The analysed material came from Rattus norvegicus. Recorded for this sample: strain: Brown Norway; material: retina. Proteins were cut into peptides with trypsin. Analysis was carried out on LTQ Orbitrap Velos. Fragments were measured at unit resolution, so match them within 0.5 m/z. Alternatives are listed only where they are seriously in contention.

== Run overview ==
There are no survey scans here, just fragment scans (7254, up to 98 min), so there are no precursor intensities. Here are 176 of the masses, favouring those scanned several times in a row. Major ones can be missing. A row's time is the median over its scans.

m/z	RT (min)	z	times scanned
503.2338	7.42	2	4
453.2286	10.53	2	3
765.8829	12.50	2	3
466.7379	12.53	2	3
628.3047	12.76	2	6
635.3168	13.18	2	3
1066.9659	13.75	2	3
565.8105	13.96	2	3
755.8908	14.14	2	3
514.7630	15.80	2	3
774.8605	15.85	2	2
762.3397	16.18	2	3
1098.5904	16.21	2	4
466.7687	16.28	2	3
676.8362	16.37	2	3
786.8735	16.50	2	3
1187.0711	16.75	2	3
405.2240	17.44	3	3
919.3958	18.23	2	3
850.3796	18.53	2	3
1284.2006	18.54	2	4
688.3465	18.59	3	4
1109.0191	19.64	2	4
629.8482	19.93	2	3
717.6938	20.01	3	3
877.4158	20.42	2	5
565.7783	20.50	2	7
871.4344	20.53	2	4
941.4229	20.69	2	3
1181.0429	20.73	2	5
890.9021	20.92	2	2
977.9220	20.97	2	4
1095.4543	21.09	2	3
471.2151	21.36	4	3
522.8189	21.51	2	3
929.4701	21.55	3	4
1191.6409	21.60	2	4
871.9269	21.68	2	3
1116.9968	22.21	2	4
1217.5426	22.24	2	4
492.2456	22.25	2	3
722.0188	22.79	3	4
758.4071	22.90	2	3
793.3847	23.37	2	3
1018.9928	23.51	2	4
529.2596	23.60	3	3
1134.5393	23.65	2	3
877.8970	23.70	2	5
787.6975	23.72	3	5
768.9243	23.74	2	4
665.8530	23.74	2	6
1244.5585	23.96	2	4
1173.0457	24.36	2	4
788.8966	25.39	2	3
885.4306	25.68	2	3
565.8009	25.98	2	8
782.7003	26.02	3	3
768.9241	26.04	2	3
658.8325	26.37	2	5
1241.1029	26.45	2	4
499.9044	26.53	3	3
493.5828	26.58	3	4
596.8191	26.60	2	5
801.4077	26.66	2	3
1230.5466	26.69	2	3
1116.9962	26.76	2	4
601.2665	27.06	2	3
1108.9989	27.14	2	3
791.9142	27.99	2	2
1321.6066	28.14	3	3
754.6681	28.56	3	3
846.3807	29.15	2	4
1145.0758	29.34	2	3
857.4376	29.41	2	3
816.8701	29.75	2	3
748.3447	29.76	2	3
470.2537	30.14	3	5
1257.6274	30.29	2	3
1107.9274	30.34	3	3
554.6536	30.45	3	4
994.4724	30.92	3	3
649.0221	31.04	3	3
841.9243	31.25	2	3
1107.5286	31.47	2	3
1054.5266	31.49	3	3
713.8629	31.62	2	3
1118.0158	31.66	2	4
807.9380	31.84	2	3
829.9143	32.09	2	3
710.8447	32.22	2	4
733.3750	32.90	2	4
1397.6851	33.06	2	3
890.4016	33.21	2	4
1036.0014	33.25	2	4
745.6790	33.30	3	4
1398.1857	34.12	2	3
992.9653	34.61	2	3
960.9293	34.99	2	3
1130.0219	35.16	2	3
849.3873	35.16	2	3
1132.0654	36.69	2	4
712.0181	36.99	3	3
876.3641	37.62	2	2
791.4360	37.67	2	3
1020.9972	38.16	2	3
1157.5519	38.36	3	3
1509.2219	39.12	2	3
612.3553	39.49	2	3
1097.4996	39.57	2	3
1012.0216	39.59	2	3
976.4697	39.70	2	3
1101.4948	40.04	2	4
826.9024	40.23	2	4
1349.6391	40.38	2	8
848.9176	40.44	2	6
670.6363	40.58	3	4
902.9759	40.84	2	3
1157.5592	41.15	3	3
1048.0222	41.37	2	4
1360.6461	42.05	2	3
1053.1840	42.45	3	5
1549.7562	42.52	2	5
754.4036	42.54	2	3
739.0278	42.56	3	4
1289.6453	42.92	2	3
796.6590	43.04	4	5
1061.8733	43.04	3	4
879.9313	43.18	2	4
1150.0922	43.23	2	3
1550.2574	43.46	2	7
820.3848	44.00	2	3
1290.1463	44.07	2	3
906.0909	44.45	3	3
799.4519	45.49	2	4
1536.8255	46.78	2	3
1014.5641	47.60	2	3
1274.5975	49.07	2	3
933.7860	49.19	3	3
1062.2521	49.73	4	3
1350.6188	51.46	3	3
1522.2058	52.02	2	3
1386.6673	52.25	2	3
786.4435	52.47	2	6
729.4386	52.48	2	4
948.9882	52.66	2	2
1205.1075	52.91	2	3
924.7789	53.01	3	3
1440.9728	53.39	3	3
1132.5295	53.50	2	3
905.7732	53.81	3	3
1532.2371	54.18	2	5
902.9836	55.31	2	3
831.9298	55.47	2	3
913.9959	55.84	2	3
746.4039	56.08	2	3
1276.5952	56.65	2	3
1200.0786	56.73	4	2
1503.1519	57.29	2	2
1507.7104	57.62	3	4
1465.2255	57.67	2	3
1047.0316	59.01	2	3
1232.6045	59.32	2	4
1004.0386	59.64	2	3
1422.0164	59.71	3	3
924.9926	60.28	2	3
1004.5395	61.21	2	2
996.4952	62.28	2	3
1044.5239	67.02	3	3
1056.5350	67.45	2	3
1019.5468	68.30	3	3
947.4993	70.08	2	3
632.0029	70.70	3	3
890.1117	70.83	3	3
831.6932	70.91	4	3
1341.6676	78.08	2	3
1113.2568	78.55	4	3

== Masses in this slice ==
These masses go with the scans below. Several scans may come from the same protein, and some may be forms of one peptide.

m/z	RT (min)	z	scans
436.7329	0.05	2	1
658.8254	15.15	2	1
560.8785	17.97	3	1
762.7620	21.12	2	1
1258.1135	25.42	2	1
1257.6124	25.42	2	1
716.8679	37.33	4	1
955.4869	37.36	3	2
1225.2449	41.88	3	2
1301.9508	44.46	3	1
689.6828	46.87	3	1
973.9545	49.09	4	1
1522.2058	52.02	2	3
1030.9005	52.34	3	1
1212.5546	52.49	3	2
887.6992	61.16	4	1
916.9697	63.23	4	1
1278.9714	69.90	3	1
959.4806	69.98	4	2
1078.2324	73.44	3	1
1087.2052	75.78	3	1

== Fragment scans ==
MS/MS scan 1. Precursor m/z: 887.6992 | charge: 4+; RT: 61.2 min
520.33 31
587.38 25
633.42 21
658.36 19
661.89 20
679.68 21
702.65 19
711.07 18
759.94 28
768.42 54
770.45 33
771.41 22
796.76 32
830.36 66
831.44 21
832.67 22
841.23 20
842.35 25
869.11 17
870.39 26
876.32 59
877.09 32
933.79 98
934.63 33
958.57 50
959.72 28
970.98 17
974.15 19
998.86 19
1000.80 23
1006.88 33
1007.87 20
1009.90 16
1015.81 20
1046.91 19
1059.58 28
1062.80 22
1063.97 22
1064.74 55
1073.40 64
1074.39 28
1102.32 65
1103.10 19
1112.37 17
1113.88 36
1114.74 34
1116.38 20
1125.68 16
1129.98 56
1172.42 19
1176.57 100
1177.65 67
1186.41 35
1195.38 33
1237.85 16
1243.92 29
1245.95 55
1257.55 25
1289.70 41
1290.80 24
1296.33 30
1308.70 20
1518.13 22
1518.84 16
Proposed peptide: RPWFAGDKVTYVDFLAYDILDQYHIFEPK isolated at M+1 (confidence 60%) or RPWFAGDKVTYVDFLAYDILDQ(+0.98)YHIFEPK (confidence 10%)
Either deamidation, or the instrument picked a heavier isotope.
Source protein: Glutathione S-transferase Mu 1 (Gstm1, P04905), if the peptide is right
Assignments under the best match: {"520.33": "y4", "633.42": "y5", "770.45": "y6", "1176.57": "y9", "1289.70": "y10", "876.32": "y14²⁺", "1006.88": "y16²⁺", "1113.88": "y18²⁺", "1195.38": "y19²⁺", "1245.95": "y20²⁺", "587.38": "b4", "658.36": "b5", "830.36": "b7", "958.57": "b8", "711.07": "b12²⁺", "768.42": "b13²⁺", "842.35": "b14²⁺", "1015.81": "b17²⁺", "1073.40": "b18²⁺", "1129.98": "b19²⁺", "1186.41": "b20²⁺", "1243.92": "b21²⁺", "1102.32": "b27³⁺", "1518.84": "b13-NH3", "831.44": "b7 iso1", "959.72": "b8 iso1", "1177.65": "y9 iso1", "1290.80": "y10 iso1"}

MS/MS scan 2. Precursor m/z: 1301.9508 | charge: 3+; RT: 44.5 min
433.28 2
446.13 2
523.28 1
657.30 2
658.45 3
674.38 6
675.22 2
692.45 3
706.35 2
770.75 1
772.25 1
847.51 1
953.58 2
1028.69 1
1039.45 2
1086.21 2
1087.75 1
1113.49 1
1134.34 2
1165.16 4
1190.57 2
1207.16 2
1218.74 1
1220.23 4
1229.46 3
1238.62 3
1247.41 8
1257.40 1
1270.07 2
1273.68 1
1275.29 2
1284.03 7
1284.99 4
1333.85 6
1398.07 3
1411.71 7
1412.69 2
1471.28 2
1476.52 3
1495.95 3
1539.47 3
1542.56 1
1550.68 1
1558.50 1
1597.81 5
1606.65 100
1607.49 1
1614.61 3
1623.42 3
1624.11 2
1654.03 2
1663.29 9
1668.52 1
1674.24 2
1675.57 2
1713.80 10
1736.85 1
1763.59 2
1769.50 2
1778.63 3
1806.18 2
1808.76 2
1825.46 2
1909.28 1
Proposed peptide: GYQETLPSYAQVGAQEVEREEQPVEEAVEPEVGEK (confidence 90%)
Source protein: Gap junction alpha-8 protein (Gja8, Q8K4Q9)
Assignments: {"658.45": "y6", "1411.71": "y13", "706.35": "y13²⁺", "1220.23": "y21²⁺", "1284.03": "y23²⁺", "1333.85": "y24²⁺", "1398.07": "y25²⁺", "1606.65": "y29²⁺", "1713.80": "y31²⁺", "1778.63": "y32²⁺", "692.45": "b6", "1238.62": "b11", "1247.41": "b22²⁺", "1597.81": "y29-H2O²⁺", "674.38": "b6-H2O", "1663.29": "y30²⁺ or b30-H2O²⁺", "675.22": "b6-H2O iso1", "1412.69": "y13 iso1"}

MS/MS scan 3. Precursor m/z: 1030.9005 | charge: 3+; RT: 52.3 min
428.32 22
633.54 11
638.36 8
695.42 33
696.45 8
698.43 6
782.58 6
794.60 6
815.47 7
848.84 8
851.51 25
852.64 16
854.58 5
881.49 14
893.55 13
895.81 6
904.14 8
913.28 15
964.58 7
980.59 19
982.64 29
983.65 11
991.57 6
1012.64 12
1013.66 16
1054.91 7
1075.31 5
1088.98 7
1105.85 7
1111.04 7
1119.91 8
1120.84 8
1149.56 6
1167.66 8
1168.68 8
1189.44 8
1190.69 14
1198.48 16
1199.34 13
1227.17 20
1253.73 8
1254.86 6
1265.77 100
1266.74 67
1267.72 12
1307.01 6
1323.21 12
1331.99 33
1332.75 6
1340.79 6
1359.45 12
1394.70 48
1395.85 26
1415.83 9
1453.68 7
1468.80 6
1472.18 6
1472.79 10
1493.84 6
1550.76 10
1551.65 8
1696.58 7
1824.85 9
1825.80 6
Proposed peptide: MLKPLAQVVSWSQ(+0.98)AGVEPSVMGVGPIPAIK (confidence 55%) or MLKPLAQVVSWSQAGVEPSVMGVGPIPAIK isolated at M+1 (confidence 30%)
Either deamidation, or the instrument picked a heavier isotope.
Source protein: Acetyl-CoA acetyltransferase, cytosolic (Acat2, Q5XI22)
Assignments under the best match: {"428.32": "y4", "638.36": "y6", "695.42": "y7", "794.60": "y8", "851.51": "y9", "982.64": "y10", "1168.68": "y12", "1265.77": "y13", "633.54": "y13²⁺", "1394.70": "y14", "1493.84": "y15", "1550.76": "y16", "1012.64": "y20²⁺", "1105.85": "y22²⁺", "782.58": "b7", "881.49": "b8", "980.59": "b9", "1253.73": "b11", "1340.79": "b12", "848.84": "b16²⁺", "913.28": "b17²⁺", "1054.91": "b20²⁺", "1149.56": "b22²⁺", "1198.48": "b23²⁺", "1227.17": "b24²⁺", "1331.99": "b26²⁺", "1472.79": "b29²⁺", "964.58": "y10-H2O", "1323.21": "b26-H2O²⁺", "696.45": "y7 iso1", "852.64": "y9 iso1", "983.65": "y10 iso1", "1266.74": "y13 iso1", "1395.85": "y14 iso1", "1551.65": "y16 iso1"}

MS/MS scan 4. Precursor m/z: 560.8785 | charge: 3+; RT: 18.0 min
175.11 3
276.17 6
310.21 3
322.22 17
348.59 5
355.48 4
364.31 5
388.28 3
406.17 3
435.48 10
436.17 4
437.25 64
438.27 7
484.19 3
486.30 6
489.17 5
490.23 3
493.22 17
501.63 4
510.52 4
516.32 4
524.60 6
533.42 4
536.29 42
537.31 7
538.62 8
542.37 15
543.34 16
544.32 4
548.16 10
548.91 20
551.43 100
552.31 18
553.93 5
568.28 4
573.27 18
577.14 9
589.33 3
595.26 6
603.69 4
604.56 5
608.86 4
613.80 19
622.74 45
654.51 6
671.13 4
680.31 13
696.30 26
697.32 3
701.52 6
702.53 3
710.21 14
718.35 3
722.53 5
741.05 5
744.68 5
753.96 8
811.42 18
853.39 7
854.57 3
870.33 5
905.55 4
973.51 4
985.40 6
Proposed peptide: RYDC(+57.02)DC(+57.02)DC(+57.02)VDFR (confidence 99%)
Source protein: Gamma-crystallin S (Crygs, P0C5E9)
Assignments: {"175.11": "y1", "322.22": "y2", "437.25": "y3", "536.29": "y4", "696.30": "y5", "811.42": "y6", "406.17": "y6²⁺", "486.30": "y7²⁺", "595.26": "b4", "710.21": "b5", "870.33": "b6", "435.48": "b6²⁺", "985.40": "b7", "493.22": "b7²⁺", "573.27": "b8²⁺", "622.74": "b9²⁺", "680.31": "b10²⁺", "613.80": "b9-H2O²⁺", "438.27": "y3 iso1", "537.31": "y4 iso1", "697.32": "y5 iso1"}

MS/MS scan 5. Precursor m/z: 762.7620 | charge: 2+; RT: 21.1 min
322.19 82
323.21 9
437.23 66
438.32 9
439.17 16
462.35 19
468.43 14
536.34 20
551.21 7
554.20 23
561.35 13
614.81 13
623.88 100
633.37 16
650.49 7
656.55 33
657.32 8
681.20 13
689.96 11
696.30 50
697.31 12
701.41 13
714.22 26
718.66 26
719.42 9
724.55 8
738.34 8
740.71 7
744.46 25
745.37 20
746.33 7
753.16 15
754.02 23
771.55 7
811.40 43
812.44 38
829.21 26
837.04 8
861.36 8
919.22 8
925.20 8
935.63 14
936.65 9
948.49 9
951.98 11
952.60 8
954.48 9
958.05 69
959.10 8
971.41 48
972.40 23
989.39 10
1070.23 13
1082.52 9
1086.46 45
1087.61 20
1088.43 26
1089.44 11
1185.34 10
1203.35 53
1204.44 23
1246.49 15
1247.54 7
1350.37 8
Relative to scan 4, the neutral mass is about 156.10 Da lighter. Recurring here: scan 4's y2, y3, y4, y5 and y6. Shifted by that mass: scan 4's b4 to 439.17 (b3 here), b5 to 554.20 (b4 here), b6 to 714.22 (b5 here), b7 to 829.21 (b6 here).
Proposed peptide: YDC(+57.02)DC(+57.02)DC(+57.02)VDFR (confidence 99%)
Source protein: Gamma-crystallin S (Crygs, P0C5E9)
Assignments: {"322.19": "y2", "437.23": "y3", "536.34": "y4", "696.30": "y5", "811.40": "y6", "971.41": "y7", "1086.46": "y8", "1246.49": "y9", "623.88": "y9²⁺", "681.20": "y10²⁺", "439.17": "b3", "554.20": "b4", "714.22": "b5", "829.21": "b6", "989.39": "b7", "1088.43": "b8", "1203.35": "b9", "1350.37": "b10", "1185.34": "b9-H2O", "754.02": "p-H2O²⁺", "438.32": "y3 iso1", "697.31": "y5 iso1", "972.40": "y7 iso1", "1087.61": "y8 iso1", "1089.44": "b8 iso1", "1204.44": "b9 iso1", "1247.54": "y9 iso1"}

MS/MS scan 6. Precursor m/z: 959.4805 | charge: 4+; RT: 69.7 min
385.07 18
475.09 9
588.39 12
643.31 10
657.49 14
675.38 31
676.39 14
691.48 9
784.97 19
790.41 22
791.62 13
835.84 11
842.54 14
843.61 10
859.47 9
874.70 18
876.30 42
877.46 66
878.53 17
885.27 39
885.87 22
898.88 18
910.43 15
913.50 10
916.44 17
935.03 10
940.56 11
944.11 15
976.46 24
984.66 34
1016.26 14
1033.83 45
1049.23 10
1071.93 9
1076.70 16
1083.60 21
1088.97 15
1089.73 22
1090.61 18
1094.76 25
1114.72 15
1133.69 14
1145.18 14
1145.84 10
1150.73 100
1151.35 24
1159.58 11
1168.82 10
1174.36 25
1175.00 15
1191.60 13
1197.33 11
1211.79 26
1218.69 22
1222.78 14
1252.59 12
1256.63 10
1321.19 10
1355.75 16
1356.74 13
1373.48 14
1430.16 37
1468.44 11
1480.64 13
Proposed peptide: N(+0.98)AQAPAHPSAHLEEDTVVAVLNTIHEIVSDSLDNAR (confidence 50%) or NAQ(+0.98)APAHPSAHLEEDTVVAVLNTIHEIVSDSLDNAR (confidence 30%)
Localization is not certain.
Source protein: Splicing regulator ARVCF (Arvcf, B4F7F3), if the peptide is right
Assignments under the best match: {"588.39": "y5", "675.38": "y6", "790.41": "y7", "877.46": "y8", "976.46": "y9", "1089.73": "y10", "1218.69": "y11", "1355.75": "y12", "842.54": "y15²⁺", "1033.83": "y19²⁺", "1150.73": "y32³⁺", "691.48": "b7", "1083.60": "b11", "835.84": "b16²⁺", "885.27": "b17²⁺", "935.03": "b18²⁺", "1076.70": "b21²⁺", "1430.16": "b27²⁺", "859.47": "y8-H2O", "1133.69": "y21²⁺ or b22²⁺", "676.39": "y6 iso1", "878.53": "y8 iso1", "1090.61": "y10 iso1", "1356.74": "y12 iso1"}

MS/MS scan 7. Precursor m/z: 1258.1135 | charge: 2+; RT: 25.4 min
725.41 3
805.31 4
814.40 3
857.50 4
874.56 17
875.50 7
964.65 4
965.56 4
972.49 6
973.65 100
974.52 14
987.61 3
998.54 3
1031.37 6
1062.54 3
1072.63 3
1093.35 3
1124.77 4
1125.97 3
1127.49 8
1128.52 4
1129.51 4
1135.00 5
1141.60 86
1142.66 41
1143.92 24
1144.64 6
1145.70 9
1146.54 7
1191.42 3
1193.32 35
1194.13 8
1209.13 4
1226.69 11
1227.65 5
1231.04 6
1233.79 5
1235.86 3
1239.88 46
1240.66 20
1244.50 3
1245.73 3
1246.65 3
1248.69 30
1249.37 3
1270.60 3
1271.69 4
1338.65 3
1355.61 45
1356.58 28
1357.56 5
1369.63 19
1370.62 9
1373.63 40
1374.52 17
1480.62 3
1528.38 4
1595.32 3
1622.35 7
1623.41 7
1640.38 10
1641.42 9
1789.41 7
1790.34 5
Proposed peptide: EVPGADRYQEVEPGIPGSAATSQR isolated at M+1 (confidence 99%)
Source protein: Splicing regulator ARVCF (Arvcf, B4F7F3)
Assignments: {"874.56": "y9", "987.61": "y10", "1141.60": "y12", "1270.60": "y13", "1369.63": "y14", "973.65": "y18²⁺", "1143.92": "y22²⁺", "1193.32": "y23²⁺", "725.41": "b7", "1145.70": "b10", "1244.50": "b11", "1373.63": "b12", "857.50": "y9-NH3", "1480.62": "y15-H2O", "998.54": "b9-H2O", "1127.49": "b10-H2O", "1226.69": "b11-H2O", "1355.61": "b12-H2O", "1248.69": "p-H2O²⁺", "875.50": "y9 iso1", "1142.66": "y12 iso1", "1146.54": "b10 iso1", "1370.62": "y14 iso1", "1374.52": "b12 iso1"}

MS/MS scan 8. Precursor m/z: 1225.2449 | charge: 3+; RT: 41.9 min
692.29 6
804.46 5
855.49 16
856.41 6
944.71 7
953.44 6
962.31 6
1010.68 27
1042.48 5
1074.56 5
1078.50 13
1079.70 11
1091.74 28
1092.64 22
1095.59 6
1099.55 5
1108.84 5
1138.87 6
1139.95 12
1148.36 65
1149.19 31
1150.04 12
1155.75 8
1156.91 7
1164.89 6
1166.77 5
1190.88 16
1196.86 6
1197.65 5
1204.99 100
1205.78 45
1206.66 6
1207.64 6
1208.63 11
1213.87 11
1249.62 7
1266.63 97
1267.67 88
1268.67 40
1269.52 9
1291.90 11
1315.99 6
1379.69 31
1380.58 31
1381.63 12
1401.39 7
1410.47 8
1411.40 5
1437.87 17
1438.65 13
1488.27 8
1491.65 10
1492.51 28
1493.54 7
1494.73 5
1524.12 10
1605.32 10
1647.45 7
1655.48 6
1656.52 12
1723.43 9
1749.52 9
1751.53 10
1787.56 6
Proposed peptide: VEGGTWAVYERPNFSGHMYILPQGEYPEYQR (confidence 90%)
Source protein: Gamma-crystallin S (Crygs, P0C5E9)
Assignments: {"692.29": "y5", "855.49": "y6", "1266.63": "y10", "1379.69": "y11", "1213.87": "y20²⁺", "1291.90": "y21²⁺", "1437.87": "y23²⁺", "1723.43": "y29²⁺", "944.71": "b17²⁺", "1091.74": "b19²⁺", "1148.36": "b20²⁺", "1204.99": "b21²⁺", "1410.47": "b25²⁺", "1491.65": "b26²⁺", "1249.62": "y10-NH3", "1074.56": "b10-H2O", "1401.39": "b25-H2O²⁺", "856.41": "y6 iso1", "1267.67": "y10 iso1", "1380.58": "y11 iso1"}

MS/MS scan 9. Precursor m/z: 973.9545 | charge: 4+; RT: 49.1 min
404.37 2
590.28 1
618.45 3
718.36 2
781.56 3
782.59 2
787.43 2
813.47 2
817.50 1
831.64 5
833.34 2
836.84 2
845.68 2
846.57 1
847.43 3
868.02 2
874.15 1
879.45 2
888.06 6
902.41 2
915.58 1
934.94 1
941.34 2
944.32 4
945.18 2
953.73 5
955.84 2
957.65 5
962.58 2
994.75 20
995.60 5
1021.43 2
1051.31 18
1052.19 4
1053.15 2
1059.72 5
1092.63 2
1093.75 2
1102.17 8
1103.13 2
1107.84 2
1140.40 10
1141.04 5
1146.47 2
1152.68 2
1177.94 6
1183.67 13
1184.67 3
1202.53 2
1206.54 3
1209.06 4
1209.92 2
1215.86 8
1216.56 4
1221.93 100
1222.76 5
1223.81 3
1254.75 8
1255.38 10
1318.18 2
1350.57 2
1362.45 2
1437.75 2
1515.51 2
Proposed peptide: MVDEDQDEEEEKDSILGQLQNLQNMDLDTIKEK (confidence 99%)
Source protein: Complexin 4 (Cplx4, D3ZM85)
Assignments: {"618.45": "y5", "1206.54": "y10", "781.56": "y13²⁺", "845.68": "y14²⁺", "994.75": "y17²⁺", "1051.31": "y18²⁺", "1107.84": "y19²⁺", "1102.17": "y28³⁺", "1140.40": "y29³⁺", "1183.67": "y30³⁺", "1221.93": "y31³⁺", "1254.75": "y32³⁺", "953.73": "b16²⁺", "1215.86": "y31-H2O³⁺"}

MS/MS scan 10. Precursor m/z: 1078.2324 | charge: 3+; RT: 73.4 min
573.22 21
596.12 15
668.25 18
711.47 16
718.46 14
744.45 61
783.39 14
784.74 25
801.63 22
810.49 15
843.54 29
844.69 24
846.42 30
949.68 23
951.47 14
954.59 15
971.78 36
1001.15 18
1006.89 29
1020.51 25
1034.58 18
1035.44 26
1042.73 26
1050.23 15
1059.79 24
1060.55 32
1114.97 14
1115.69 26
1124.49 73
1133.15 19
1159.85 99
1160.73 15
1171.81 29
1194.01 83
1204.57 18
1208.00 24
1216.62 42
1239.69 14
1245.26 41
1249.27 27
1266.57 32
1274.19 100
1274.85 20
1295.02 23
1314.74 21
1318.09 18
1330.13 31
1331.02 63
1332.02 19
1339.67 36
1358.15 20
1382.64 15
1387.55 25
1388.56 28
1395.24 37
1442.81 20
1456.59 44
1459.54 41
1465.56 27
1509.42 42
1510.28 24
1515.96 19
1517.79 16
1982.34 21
Proposed peptide: TLTGAELDLAEAQ(+0.98)QQIQHLEAQVVEVLER (confidence 50%) or TLTGAELDLAEAQQ(+0.98)QIQHLEAQVVEVLER (confidence 20%) or TLTGAELDLAEAQQQIQ(+0.98)HLEAQVVEVLER (confidence 10%) or TLTGAELDLAEAQQQ(+0.98)IQHLEAQVVEVLER (confidence 10%)
Localization is not certain.
Source protein: Ciliary rootlet coiled-coil, rootletin (Crocc, A0A8I5ZM97)
Assignments under the best match: {"744.45": "y6", "843.54": "y7", "971.78": "y8", "1042.73": "y9", "1171.81": "y10", "711.47": "y12²⁺", "1060.55": "y18²⁺", "1124.49": "y19²⁺", "1159.85": "y20²⁺", "1216.62": "y21²⁺", "1274.19": "y22²⁺", "1331.02": "y23²⁺", "1395.24": "y24²⁺", "1459.54": "y26²⁺", "573.22": "b6", "801.63": "b8", "1314.74": "b13", "1442.81": "b14", "1245.26": "b23²⁺", "1295.02": "b24²⁺", "1465.56": "b27²⁺", "1115.69": "y19-H2O²⁺", "783.39": "b8-H2O", "1456.59": "b27-H2O²⁺", "954.59": "y8-NH3 or y25³⁺"}

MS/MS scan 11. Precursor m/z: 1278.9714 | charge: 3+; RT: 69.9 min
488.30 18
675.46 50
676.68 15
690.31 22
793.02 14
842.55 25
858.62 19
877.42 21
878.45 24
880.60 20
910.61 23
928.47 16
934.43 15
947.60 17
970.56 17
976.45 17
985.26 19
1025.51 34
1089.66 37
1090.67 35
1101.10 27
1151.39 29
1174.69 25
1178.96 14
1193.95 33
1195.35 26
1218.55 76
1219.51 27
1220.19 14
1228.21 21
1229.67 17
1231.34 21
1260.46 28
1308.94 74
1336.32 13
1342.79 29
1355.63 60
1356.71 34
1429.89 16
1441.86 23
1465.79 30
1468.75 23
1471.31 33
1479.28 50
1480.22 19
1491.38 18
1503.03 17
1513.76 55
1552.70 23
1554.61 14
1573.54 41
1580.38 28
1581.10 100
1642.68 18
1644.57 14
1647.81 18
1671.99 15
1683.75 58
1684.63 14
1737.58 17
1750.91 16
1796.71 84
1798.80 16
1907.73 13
Proposed peptide: NAQAPAHPSAHLEEDTVVAVLNTIHEIVSDSLDNAR isolated at M+1 (confidence 90%)
Source protein: Splicing regulator ARVCF (Arvcf, B4F7F3)
Assignments: {"675.46": "y6", "877.42": "y8", "976.45": "y9", "1089.66": "y10", "1218.55": "y11", "1355.63": "y12", "1468.75": "y13", "1683.75": "y15", "842.55": "y15²⁺", "1796.71": "y16", "880.60": "y24³⁺", "690.31": "b7", "934.43": "b18²⁺", "1308.94": "b25²⁺", "1429.89": "b27²⁺", "1479.28": "b28²⁺", "1580.38": "b30²⁺", "1552.70": "y14-NH3", "928.47": "b10-NH3", "1750.91": "b17-H2O", "1231.34": "b24-H2O²⁺", "1513.76": "b29-H2O²⁺", "1174.69": "b23-H2O²⁺ or y33³⁺", "1219.51": "y11 iso1", "1356.71": "y12 iso1", "1684.63": "y15 iso1"}

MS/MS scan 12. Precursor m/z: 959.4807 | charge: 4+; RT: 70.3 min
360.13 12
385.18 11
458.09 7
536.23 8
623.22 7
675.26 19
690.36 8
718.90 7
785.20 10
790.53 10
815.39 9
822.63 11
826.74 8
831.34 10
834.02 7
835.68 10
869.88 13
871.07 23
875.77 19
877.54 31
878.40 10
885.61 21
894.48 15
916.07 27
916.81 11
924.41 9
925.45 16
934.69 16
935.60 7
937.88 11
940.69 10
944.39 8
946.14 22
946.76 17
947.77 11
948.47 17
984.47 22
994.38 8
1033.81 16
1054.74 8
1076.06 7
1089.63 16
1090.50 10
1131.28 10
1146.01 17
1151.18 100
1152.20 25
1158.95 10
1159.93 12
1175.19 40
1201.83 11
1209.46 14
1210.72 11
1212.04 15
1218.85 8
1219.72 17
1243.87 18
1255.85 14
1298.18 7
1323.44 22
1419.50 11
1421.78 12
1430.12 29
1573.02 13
Proposed peptide: NAQAPAHPSAHLEEDTVVAVLNTIHEIVSDSLDNAR isolated at M+1 (confidence 65%) or NAQAPAHPSAHLEEDTVVAVLN(+0.98)TIHEIVSDSLDNAR (confidence 15%)
Source protein: Splicing regulator ARVCF (Arvcf, B4F7F3), if the peptide is right
Assignments under the best match: {"360.13": "y3", "675.26": "y6", "790.53": "y7", "877.54": "y8", "1089.63": "y10", "1218.85": "y11", "984.47": "y18²⁺", "1033.81": "y19²⁺", "1255.85": "y23²⁺", "1573.02": "y29²⁺", "385.18": "b4", "690.36": "b7", "785.20": "b15²⁺", "835.68": "b16²⁺", "934.69": "b18²⁺", "1076.06": "b21²⁺", "916.07": "b26³⁺", "1430.12": "b27²⁺", "536.23": "b6-NH3", "878.40": "y8 iso1", "1090.50": "y10 iso1"}

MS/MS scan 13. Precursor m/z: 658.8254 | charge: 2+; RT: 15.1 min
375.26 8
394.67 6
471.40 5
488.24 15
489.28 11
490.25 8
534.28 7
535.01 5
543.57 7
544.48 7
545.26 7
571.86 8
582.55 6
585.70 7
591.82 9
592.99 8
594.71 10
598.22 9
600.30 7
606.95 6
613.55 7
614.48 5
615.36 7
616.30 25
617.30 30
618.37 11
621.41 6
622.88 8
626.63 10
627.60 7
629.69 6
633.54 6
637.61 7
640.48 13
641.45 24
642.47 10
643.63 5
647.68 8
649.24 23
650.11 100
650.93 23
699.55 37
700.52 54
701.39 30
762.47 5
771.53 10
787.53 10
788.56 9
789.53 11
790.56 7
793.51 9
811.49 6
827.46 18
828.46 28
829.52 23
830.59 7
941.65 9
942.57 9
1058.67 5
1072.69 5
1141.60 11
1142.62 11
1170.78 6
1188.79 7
Proposed peptide: (+42.01)-MNSLPDIEEVK (confidence 75%)
Source protein: Interferon regulatory factor 1 (Irf1, P23570), if the peptide is right
Assignments: {"617.30": "y5", "488.24": "b4", "700.52": "b6", "1170.78": "b10", "600.30": "y5-NH3", "811.49": "y7-H2O", "471.40": "b4-NH3", "1142.62": "a10", "650.11": "p-H2O²⁺", "618.37": "y5 iso1", "701.39": "b6 iso1"}

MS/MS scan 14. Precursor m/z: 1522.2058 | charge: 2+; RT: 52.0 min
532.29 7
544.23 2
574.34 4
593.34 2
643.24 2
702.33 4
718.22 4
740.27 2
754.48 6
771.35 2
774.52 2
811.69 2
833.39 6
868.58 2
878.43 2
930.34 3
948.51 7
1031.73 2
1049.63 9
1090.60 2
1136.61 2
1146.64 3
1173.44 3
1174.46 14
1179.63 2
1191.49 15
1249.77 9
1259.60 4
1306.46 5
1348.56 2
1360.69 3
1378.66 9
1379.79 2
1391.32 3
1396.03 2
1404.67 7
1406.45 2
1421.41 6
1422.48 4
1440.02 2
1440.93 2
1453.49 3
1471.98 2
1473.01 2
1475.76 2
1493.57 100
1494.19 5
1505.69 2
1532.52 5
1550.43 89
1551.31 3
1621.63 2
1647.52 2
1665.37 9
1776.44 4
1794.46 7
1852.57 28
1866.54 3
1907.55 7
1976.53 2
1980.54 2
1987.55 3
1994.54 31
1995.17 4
Proposed peptide: SFIKDYPVVSIEDPFDQDDWDAWQK (confidence 99%)
Source protein: Alpha-enolase (Eno1, P04764)
Assignments: {"532.29": "y4", "948.51": "y7", "1191.49": "y9", "1306.46": "y10", "1453.49": "y11", "1550.43": "y12", "1665.37": "y13", "1907.55": "y15", "1994.54": "y16", "1348.56": "y22²⁺", "754.48": "b6", "1049.63": "b9", "1136.61": "b10", "1249.77": "b11", "1378.66": "b12", "1493.57": "b13", "1852.57": "b16", "930.34": "y7-H2O", "1173.44": "y9-H2O", "1174.46": "y9-NH3", "1532.52": "y12-H2O", "1647.52": "y13-H2O", "574.34": "b5-NH3", "1360.69": "b12-H2O", "1475.76": "b13-H2O", "1379.79": "b12 iso1", "1551.31": "y12 iso1"}

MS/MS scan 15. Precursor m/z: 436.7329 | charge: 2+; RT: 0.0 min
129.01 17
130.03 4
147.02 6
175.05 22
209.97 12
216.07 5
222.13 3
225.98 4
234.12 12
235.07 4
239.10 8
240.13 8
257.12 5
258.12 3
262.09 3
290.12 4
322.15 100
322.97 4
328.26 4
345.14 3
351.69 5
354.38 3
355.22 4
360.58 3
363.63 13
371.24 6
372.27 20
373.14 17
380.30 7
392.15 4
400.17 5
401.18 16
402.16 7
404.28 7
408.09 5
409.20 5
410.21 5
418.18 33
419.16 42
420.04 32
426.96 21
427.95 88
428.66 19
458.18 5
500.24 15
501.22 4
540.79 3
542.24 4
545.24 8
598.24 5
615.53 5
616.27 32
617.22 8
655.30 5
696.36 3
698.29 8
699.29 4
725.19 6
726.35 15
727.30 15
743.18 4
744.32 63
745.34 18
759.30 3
Proposed peptide: KQASGPER (confidence 90%) or RTNEPQK (confidence 5%)
Another sequence also explains some of the peaks.
Assignments under the best match: {"175.05": "y1", "401.18": "y3", "458.18": "y4", "545.24": "y5", "616.27": "y6", "744.32": "y7", "257.12": "b2", "328.26": "b3", "698.29": "b7", "598.24": "y6-H2O", "726.35": "y7-H2O", "363.63": "y7-H2O²⁺", "239.10": "b2-H2O", "240.13": "b2-NH3", "427.95": "p-H2O²⁺", "428.66": "p-NH3²⁺", "617.22": "y6 iso1", "699.29": "b7 iso1", "745.34": "y7 iso1"}

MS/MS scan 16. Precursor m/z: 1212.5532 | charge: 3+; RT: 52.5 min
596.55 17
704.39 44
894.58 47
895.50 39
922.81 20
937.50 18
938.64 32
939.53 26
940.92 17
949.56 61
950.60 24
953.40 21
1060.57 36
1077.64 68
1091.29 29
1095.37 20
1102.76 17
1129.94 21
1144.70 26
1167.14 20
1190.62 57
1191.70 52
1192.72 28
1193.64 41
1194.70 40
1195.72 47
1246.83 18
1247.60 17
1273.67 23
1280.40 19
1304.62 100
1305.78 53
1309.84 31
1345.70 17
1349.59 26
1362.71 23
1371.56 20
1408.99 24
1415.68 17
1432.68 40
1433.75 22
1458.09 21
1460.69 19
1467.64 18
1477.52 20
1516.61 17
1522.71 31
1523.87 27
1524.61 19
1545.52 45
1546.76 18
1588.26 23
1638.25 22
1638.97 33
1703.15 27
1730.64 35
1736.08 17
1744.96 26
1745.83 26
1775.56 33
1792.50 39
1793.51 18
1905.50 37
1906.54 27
Relative to scan 9, the neutral mass is about 257.15 Da lighter. The peaks in common include scan 9's b16²⁺. Moved by the same mass, divided by the ion's charge: scan 9's y10 to 949.56 (y8 here), y18²⁺ to 922.81 (y16²⁺ here).
Proposed peptide: MVDEDQDEEEEKDSILGQLQNLQNMDLDTIK (confidence 99%)
Source protein: Complexin 4 (Cplx4, D3ZM85)
Assignments: {"704.39": "y6", "949.56": "y8", "1077.64": "y9", "1190.62": "y10", "1304.62": "y11", "1432.68": "y12", "1545.52": "y13", "1730.64": "y15", "922.81": "y16²⁺", "1703.15": "y29²⁺", "1091.29": "b9", "1349.59": "b11", "1477.52": "b12", "1792.50": "b15", "953.40": "b16²⁺", "1102.76": "b19²⁺", "1280.40": "b22²⁺", "1524.61": "b26²⁺", "1638.25": "b28²⁺", "1415.68": "y12-NH3", "1458.09": "b25-NH3²⁺ or b25-H2O²⁺", "950.60": "y8 iso1", "1191.70": "y10 iso1", "1305.78": "y11 iso1", "1433.75": "y12 iso1", "1793.51": "b15 iso1"}

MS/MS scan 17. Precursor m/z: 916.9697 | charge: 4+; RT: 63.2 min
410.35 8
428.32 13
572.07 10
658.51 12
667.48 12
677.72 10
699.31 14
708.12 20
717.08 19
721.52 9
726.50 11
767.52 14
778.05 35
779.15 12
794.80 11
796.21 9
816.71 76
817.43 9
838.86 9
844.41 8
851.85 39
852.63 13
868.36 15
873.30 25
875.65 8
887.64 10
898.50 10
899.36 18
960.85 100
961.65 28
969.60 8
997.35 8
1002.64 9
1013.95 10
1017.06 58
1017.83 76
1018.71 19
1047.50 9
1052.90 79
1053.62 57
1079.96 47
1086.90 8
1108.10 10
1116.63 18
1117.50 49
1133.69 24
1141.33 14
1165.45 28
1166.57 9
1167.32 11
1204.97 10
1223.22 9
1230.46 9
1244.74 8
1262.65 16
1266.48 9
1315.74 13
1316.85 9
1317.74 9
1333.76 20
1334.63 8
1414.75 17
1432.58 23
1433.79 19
Proposed peptide: GIGTVTFEQSIEAVQAISMFN(+0.98)GQLLFDRPMHVK (confidence 15%) or GIGTVTFEQSIEAVQAISMFNGQ(+0.98)LLFDRPMHVK (confidence 10%) or GIGTVTFEQSIEAVQAISMFNGQLLFDR(+0.98)PMHVK (confidence 5%)
Localization is not certain.
Source protein: Heterogeneous nuclear ribonucleoprotein M (Hnrnpm, Q62826), if the peptide is right
Assignments under the best match: {"767.52": "y6", "572.07": "y9²⁺", "851.85": "y14²⁺", "960.85": "y16²⁺", "1017.83": "y17²⁺", "1052.90": "y18²⁺", "1117.50": "y19²⁺", "997.35": "y26³⁺", "1079.96": "y28³⁺", "428.32": "b5", "1133.69": "b11", "1262.65": "b12", "1333.76": "b13", "816.71": "b16²⁺", "873.30": "b17²⁺", "410.35": "b5-H2O", "1002.64": "b10-H2O", "1116.63": "b11-NH3", "1244.74": "b12-H2O", "1315.74": "b13-H2O", "1414.75": "b14-H2O", "1316.85": "b13-H2O iso1", "1334.63": "b13 iso1"}

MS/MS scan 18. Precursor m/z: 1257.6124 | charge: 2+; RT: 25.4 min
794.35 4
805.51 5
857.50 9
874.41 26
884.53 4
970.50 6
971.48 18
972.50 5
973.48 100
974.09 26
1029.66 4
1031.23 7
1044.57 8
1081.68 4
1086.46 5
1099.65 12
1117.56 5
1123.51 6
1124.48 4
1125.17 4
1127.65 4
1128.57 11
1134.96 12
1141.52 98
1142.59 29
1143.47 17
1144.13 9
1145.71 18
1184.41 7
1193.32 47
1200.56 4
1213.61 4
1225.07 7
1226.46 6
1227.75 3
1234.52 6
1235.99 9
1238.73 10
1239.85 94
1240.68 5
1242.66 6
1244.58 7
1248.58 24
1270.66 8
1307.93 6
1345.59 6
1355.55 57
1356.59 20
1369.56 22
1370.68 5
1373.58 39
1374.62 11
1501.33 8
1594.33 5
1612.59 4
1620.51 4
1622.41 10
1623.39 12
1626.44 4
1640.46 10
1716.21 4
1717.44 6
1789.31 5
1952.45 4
Proposed peptide: EVPGADRYQEVEPGIPGSAATSQR (confidence 90%)
Source protein: Splicing regulator ARVCF (Arvcf, B4F7F3)
Assignments: {"874.41": "y9", "1044.57": "y11", "1141.52": "y12", "1270.66": "y13", "1369.56": "y14", "973.48": "y18²⁺", "1031.23": "y19²⁺", "1193.32": "y23²⁺", "1145.71": "b10", "1244.58": "b11", "1373.58": "b12", "857.50": "y9-NH3", "970.50": "y10-NH3", "1123.51": "y12-H2O", "1127.65": "b10-H2O", "1128.57": "b10-NH3", "1226.46": "b11-H2O", "1355.55": "b12-H2O", "1117.56": "a10", "1345.59": "a12", "1248.58": "p-H2O²⁺", "1142.59": "y12 iso1", "1370.68": "y14 iso1", "1374.62": "b12 iso1"}

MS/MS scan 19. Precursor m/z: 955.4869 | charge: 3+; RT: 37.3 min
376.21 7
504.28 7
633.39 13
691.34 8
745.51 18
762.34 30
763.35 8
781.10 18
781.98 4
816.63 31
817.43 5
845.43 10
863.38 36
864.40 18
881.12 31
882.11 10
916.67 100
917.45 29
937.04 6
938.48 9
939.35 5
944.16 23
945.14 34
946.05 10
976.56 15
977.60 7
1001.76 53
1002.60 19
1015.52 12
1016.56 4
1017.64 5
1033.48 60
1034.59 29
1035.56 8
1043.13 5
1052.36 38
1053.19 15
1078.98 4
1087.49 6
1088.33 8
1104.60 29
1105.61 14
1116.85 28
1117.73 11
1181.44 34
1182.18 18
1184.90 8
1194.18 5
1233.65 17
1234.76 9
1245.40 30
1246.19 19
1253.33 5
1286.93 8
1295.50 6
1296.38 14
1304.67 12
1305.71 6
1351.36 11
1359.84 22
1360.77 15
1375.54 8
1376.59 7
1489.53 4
Proposed peptide: VNKHPDPTTLC(+57.02)LIAAEAGLTEEQTQK (confidence 99%)
Source protein: Homeodomain-only protein (Hopx, Q78ZR5)
Assignments: {"376.21": "y3", "504.28": "y4", "633.39": "y5", "762.34": "y6", "863.38": "y7", "976.56": "y8", "1033.48": "y9", "1104.60": "y10", "1233.65": "y11", "1304.67": "y12", "1375.54": "y13", "938.48": "y17²⁺", "691.34": "b6", "745.51": "b13²⁺", "781.10": "b14²⁺", "816.63": "b15²⁺", "881.12": "b16²⁺", "916.67": "b17²⁺", "945.14": "b18²⁺", "1001.76": "b19²⁺", "1052.36": "b20²⁺", "1116.85": "b21²⁺", "1181.44": "b22²⁺", "1245.40": "b23²⁺", "1295.50": "b24²⁺", "1359.84": "b25²⁺", "845.43": "y7-H2O", "1015.52": "y9-H2O", "1253.33": "y23-H2O²⁺", "1043.13": "b20-H2O²⁺", "763.35": "y6 iso1", "864.40": "y7 iso1", "977.60": "y8 iso1", "1034.59": "y9 iso1", "1105.61": "y10 iso1", "1234.76": "y11 iso1", "1305.71": "y12 iso1"}

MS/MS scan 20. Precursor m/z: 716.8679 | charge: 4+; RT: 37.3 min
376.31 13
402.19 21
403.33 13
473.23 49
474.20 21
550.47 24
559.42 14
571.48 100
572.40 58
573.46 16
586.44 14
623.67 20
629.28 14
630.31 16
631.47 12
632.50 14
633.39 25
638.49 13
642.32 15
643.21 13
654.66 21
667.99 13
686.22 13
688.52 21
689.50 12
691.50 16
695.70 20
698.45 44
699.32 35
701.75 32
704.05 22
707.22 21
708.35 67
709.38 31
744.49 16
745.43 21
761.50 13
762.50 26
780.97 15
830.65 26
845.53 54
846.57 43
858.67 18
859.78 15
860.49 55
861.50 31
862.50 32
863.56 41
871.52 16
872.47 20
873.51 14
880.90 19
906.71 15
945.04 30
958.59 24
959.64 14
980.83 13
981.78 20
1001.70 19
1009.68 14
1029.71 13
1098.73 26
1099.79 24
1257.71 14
Same neutral mass as scan 19, in a different charge state and at about the same time. Shared peaks include that scan's b6, b14²⁺, b18²⁺, b19²⁺, y3, y5, y6 and y7.
Proposed peptide: VNKHPDPTTLC(+57.02)LIAAEAGLTEEQTQK (confidence 90%)
Source protein: Homeodomain-only protein (Hopx, Q78ZR5)
Assignments: {"376.31": "y3", "633.39": "y5", "762.50": "y6", "863.56": "y7", "688.52": "y13²⁺", "691.50": "b6", "632.50": "b11²⁺", "780.97": "b14²⁺", "945.04": "b18²⁺", "1001.70": "b19²⁺", "744.49": "y6-H2O", "958.59": "y8-H2O", "559.42": "b5-NH3", "871.52": "b8-H2O", "959.64": "y8-H2O iso1"}

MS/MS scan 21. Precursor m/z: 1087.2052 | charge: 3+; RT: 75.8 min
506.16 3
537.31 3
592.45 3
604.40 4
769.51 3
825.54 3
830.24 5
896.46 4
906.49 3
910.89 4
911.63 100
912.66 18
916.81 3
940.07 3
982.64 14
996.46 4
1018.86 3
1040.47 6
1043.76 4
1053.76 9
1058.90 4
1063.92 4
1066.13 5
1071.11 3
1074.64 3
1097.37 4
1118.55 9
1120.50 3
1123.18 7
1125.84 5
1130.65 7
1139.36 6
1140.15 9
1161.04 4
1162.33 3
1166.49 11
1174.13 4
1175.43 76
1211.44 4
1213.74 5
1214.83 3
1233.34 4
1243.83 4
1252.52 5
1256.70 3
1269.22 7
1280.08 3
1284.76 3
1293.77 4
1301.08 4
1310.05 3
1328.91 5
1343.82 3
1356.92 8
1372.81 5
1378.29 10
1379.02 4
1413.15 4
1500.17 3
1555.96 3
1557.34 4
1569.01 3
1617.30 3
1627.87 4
Proposed peptide: FGENHAIMGVAFTWVMALAC(+57.02)AAPPLVGWSR (confidence 90%)
Source protein: Rhodopsin (Rho, P51489)
Assignments: {"604.40": "y5", "911.63": "y8", "982.64": "y9", "1053.76": "y10", "1213.74": "y11", "1284.76": "y12", "769.51": "b7", "1175.43": "b22²⁺", "1328.91": "b25²⁺", "1378.29": "b26²⁺", "1256.70": "b12-H2O", "1166.49": "b22-H2O²⁺", "912.66": "y8 iso1", "1214.83": "y11 iso1"}

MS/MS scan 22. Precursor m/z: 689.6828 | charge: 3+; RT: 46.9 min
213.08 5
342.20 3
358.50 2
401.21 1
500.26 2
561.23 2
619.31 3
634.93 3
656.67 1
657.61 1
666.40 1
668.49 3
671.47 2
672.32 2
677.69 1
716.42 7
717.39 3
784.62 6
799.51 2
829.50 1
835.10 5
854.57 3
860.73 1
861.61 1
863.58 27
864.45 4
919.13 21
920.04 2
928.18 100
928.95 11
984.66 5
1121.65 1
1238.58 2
Proposed peptide: VLEGTWIFYELPSYHGR (confidence 99%)
Source protein: Gamma-crystallin S (Crygs, P0C5E9)
Assignments: {"619.31": "y5", "716.42": "y6", "561.23": "y9²⁺", "634.93": "y10²⁺", "784.62": "y12²⁺", "835.10": "y13²⁺", "863.58": "y14²⁺", "928.18": "y15²⁺", "984.66": "y16²⁺", "213.08": "b2", "342.20": "b3", "500.26": "b5", "1238.58": "b10", "854.57": "y14-H2O²⁺", "717.39": "y6 iso1"}

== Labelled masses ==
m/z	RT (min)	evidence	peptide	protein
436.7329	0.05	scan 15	KQASGPER	-
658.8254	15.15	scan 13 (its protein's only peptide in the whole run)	(+42.01)-MNSLPDIEEVK (uncertain)	Irf1, if the peptide is right (rests on one peptide)
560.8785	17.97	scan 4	RYDC(+57.02)DC(+57.02)DC(+57.02)VDFR	Crygs
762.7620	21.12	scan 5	YDC(+57.02)DC(+57.02)DC(+57.02)VDFR	Crygs
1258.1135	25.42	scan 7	EVPGADRYQEVEPGIPGSAATSQR isolated at M+1	Arvcf
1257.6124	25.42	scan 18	EVPGADRYQEVEPGIPGSAATSQR	Arvcf
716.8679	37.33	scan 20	VNKHPDPTTLC(+57.02)LIAAEAGLTEEQTQK	Hopx
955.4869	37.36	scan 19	VNKHPDPTTLC(+57.02)LIAAEAGLTEEQTQK	Hopx
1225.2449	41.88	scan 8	VEGGTWAVYERPNFSGHMYILPQGEYPEYQR	Crygs
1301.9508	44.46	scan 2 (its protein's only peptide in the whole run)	GYQETLPSYAQVGAQEVEREEQPVEEAVEPEVGEK	Gja8 (rests on one peptide)
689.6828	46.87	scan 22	VLEGTWIFYELPSYHGR	Crygs
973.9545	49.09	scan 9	MVDEDQDEEEEKDSILGQLQNLQNMDLDTIKEK	Cplx4
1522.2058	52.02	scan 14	SFIKDYPVVSIEDPFDQDDWDAWQK	Eno1
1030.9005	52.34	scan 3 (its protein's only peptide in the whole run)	MLKPLAQVVSWSQ(+0.98)AGVEPSVMGVGPIPAIK (uncertain)	Acat2 (rests on one peptide)
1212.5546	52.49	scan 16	MVDEDQDEEEEKDSILGQLQNLQNMDLDTIK	Cplx4
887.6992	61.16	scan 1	RPWFAGDKVTYVDFLAYDILDQYHIFEPK isolated at M+1 (uncertain)	Gstm1, if the peptide is right
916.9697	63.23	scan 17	GIGTVTFEQSIEAVQAISMFN(+0.98)GQLLFDRPMHVK (only a guess)	Hnrnpm, if the peptide is right
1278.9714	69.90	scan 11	NAQAPAHPSAHLEEDTVVAVLNTIHEIVSDSLDNAR isolated at M+1	Arvcf
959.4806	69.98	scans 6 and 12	NAQAPAHPSAHLEEDTVVAVLNTIHEIVSDSLDNAR isolated at M+1 (uncertain)	Arvcf, if the peptide is right
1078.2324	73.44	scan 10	TLTGAELDLAEAQ(+0.98)QQIQHLEAQVVEVLER (site uncertain)	Crocc
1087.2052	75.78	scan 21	FGENHAIMGVAFTWVMALAC(+57.02)AAPPLVGWSR	Rho

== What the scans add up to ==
- Scans 4, 5, 8 and 22: 4 peptides of Gamma-crystallin S (Crygs, P0C5E9). These scans cover residues 20-31, 42-72 and 132-148 of its 178 residues.
- Scans 7, 11 and 18: 2 peptides of Splicing regulator ARVCF (Arvcf, B4F7F3). These scans cover residues 586-609 and 755-790 of its 973 residues. Scans 6 and 12 may belong here too.
- Scans 9 and 16: 2 peptides of Complexin 4 (Cplx4, D3ZM85). These scans cover residues 109-141 of its 160 residues.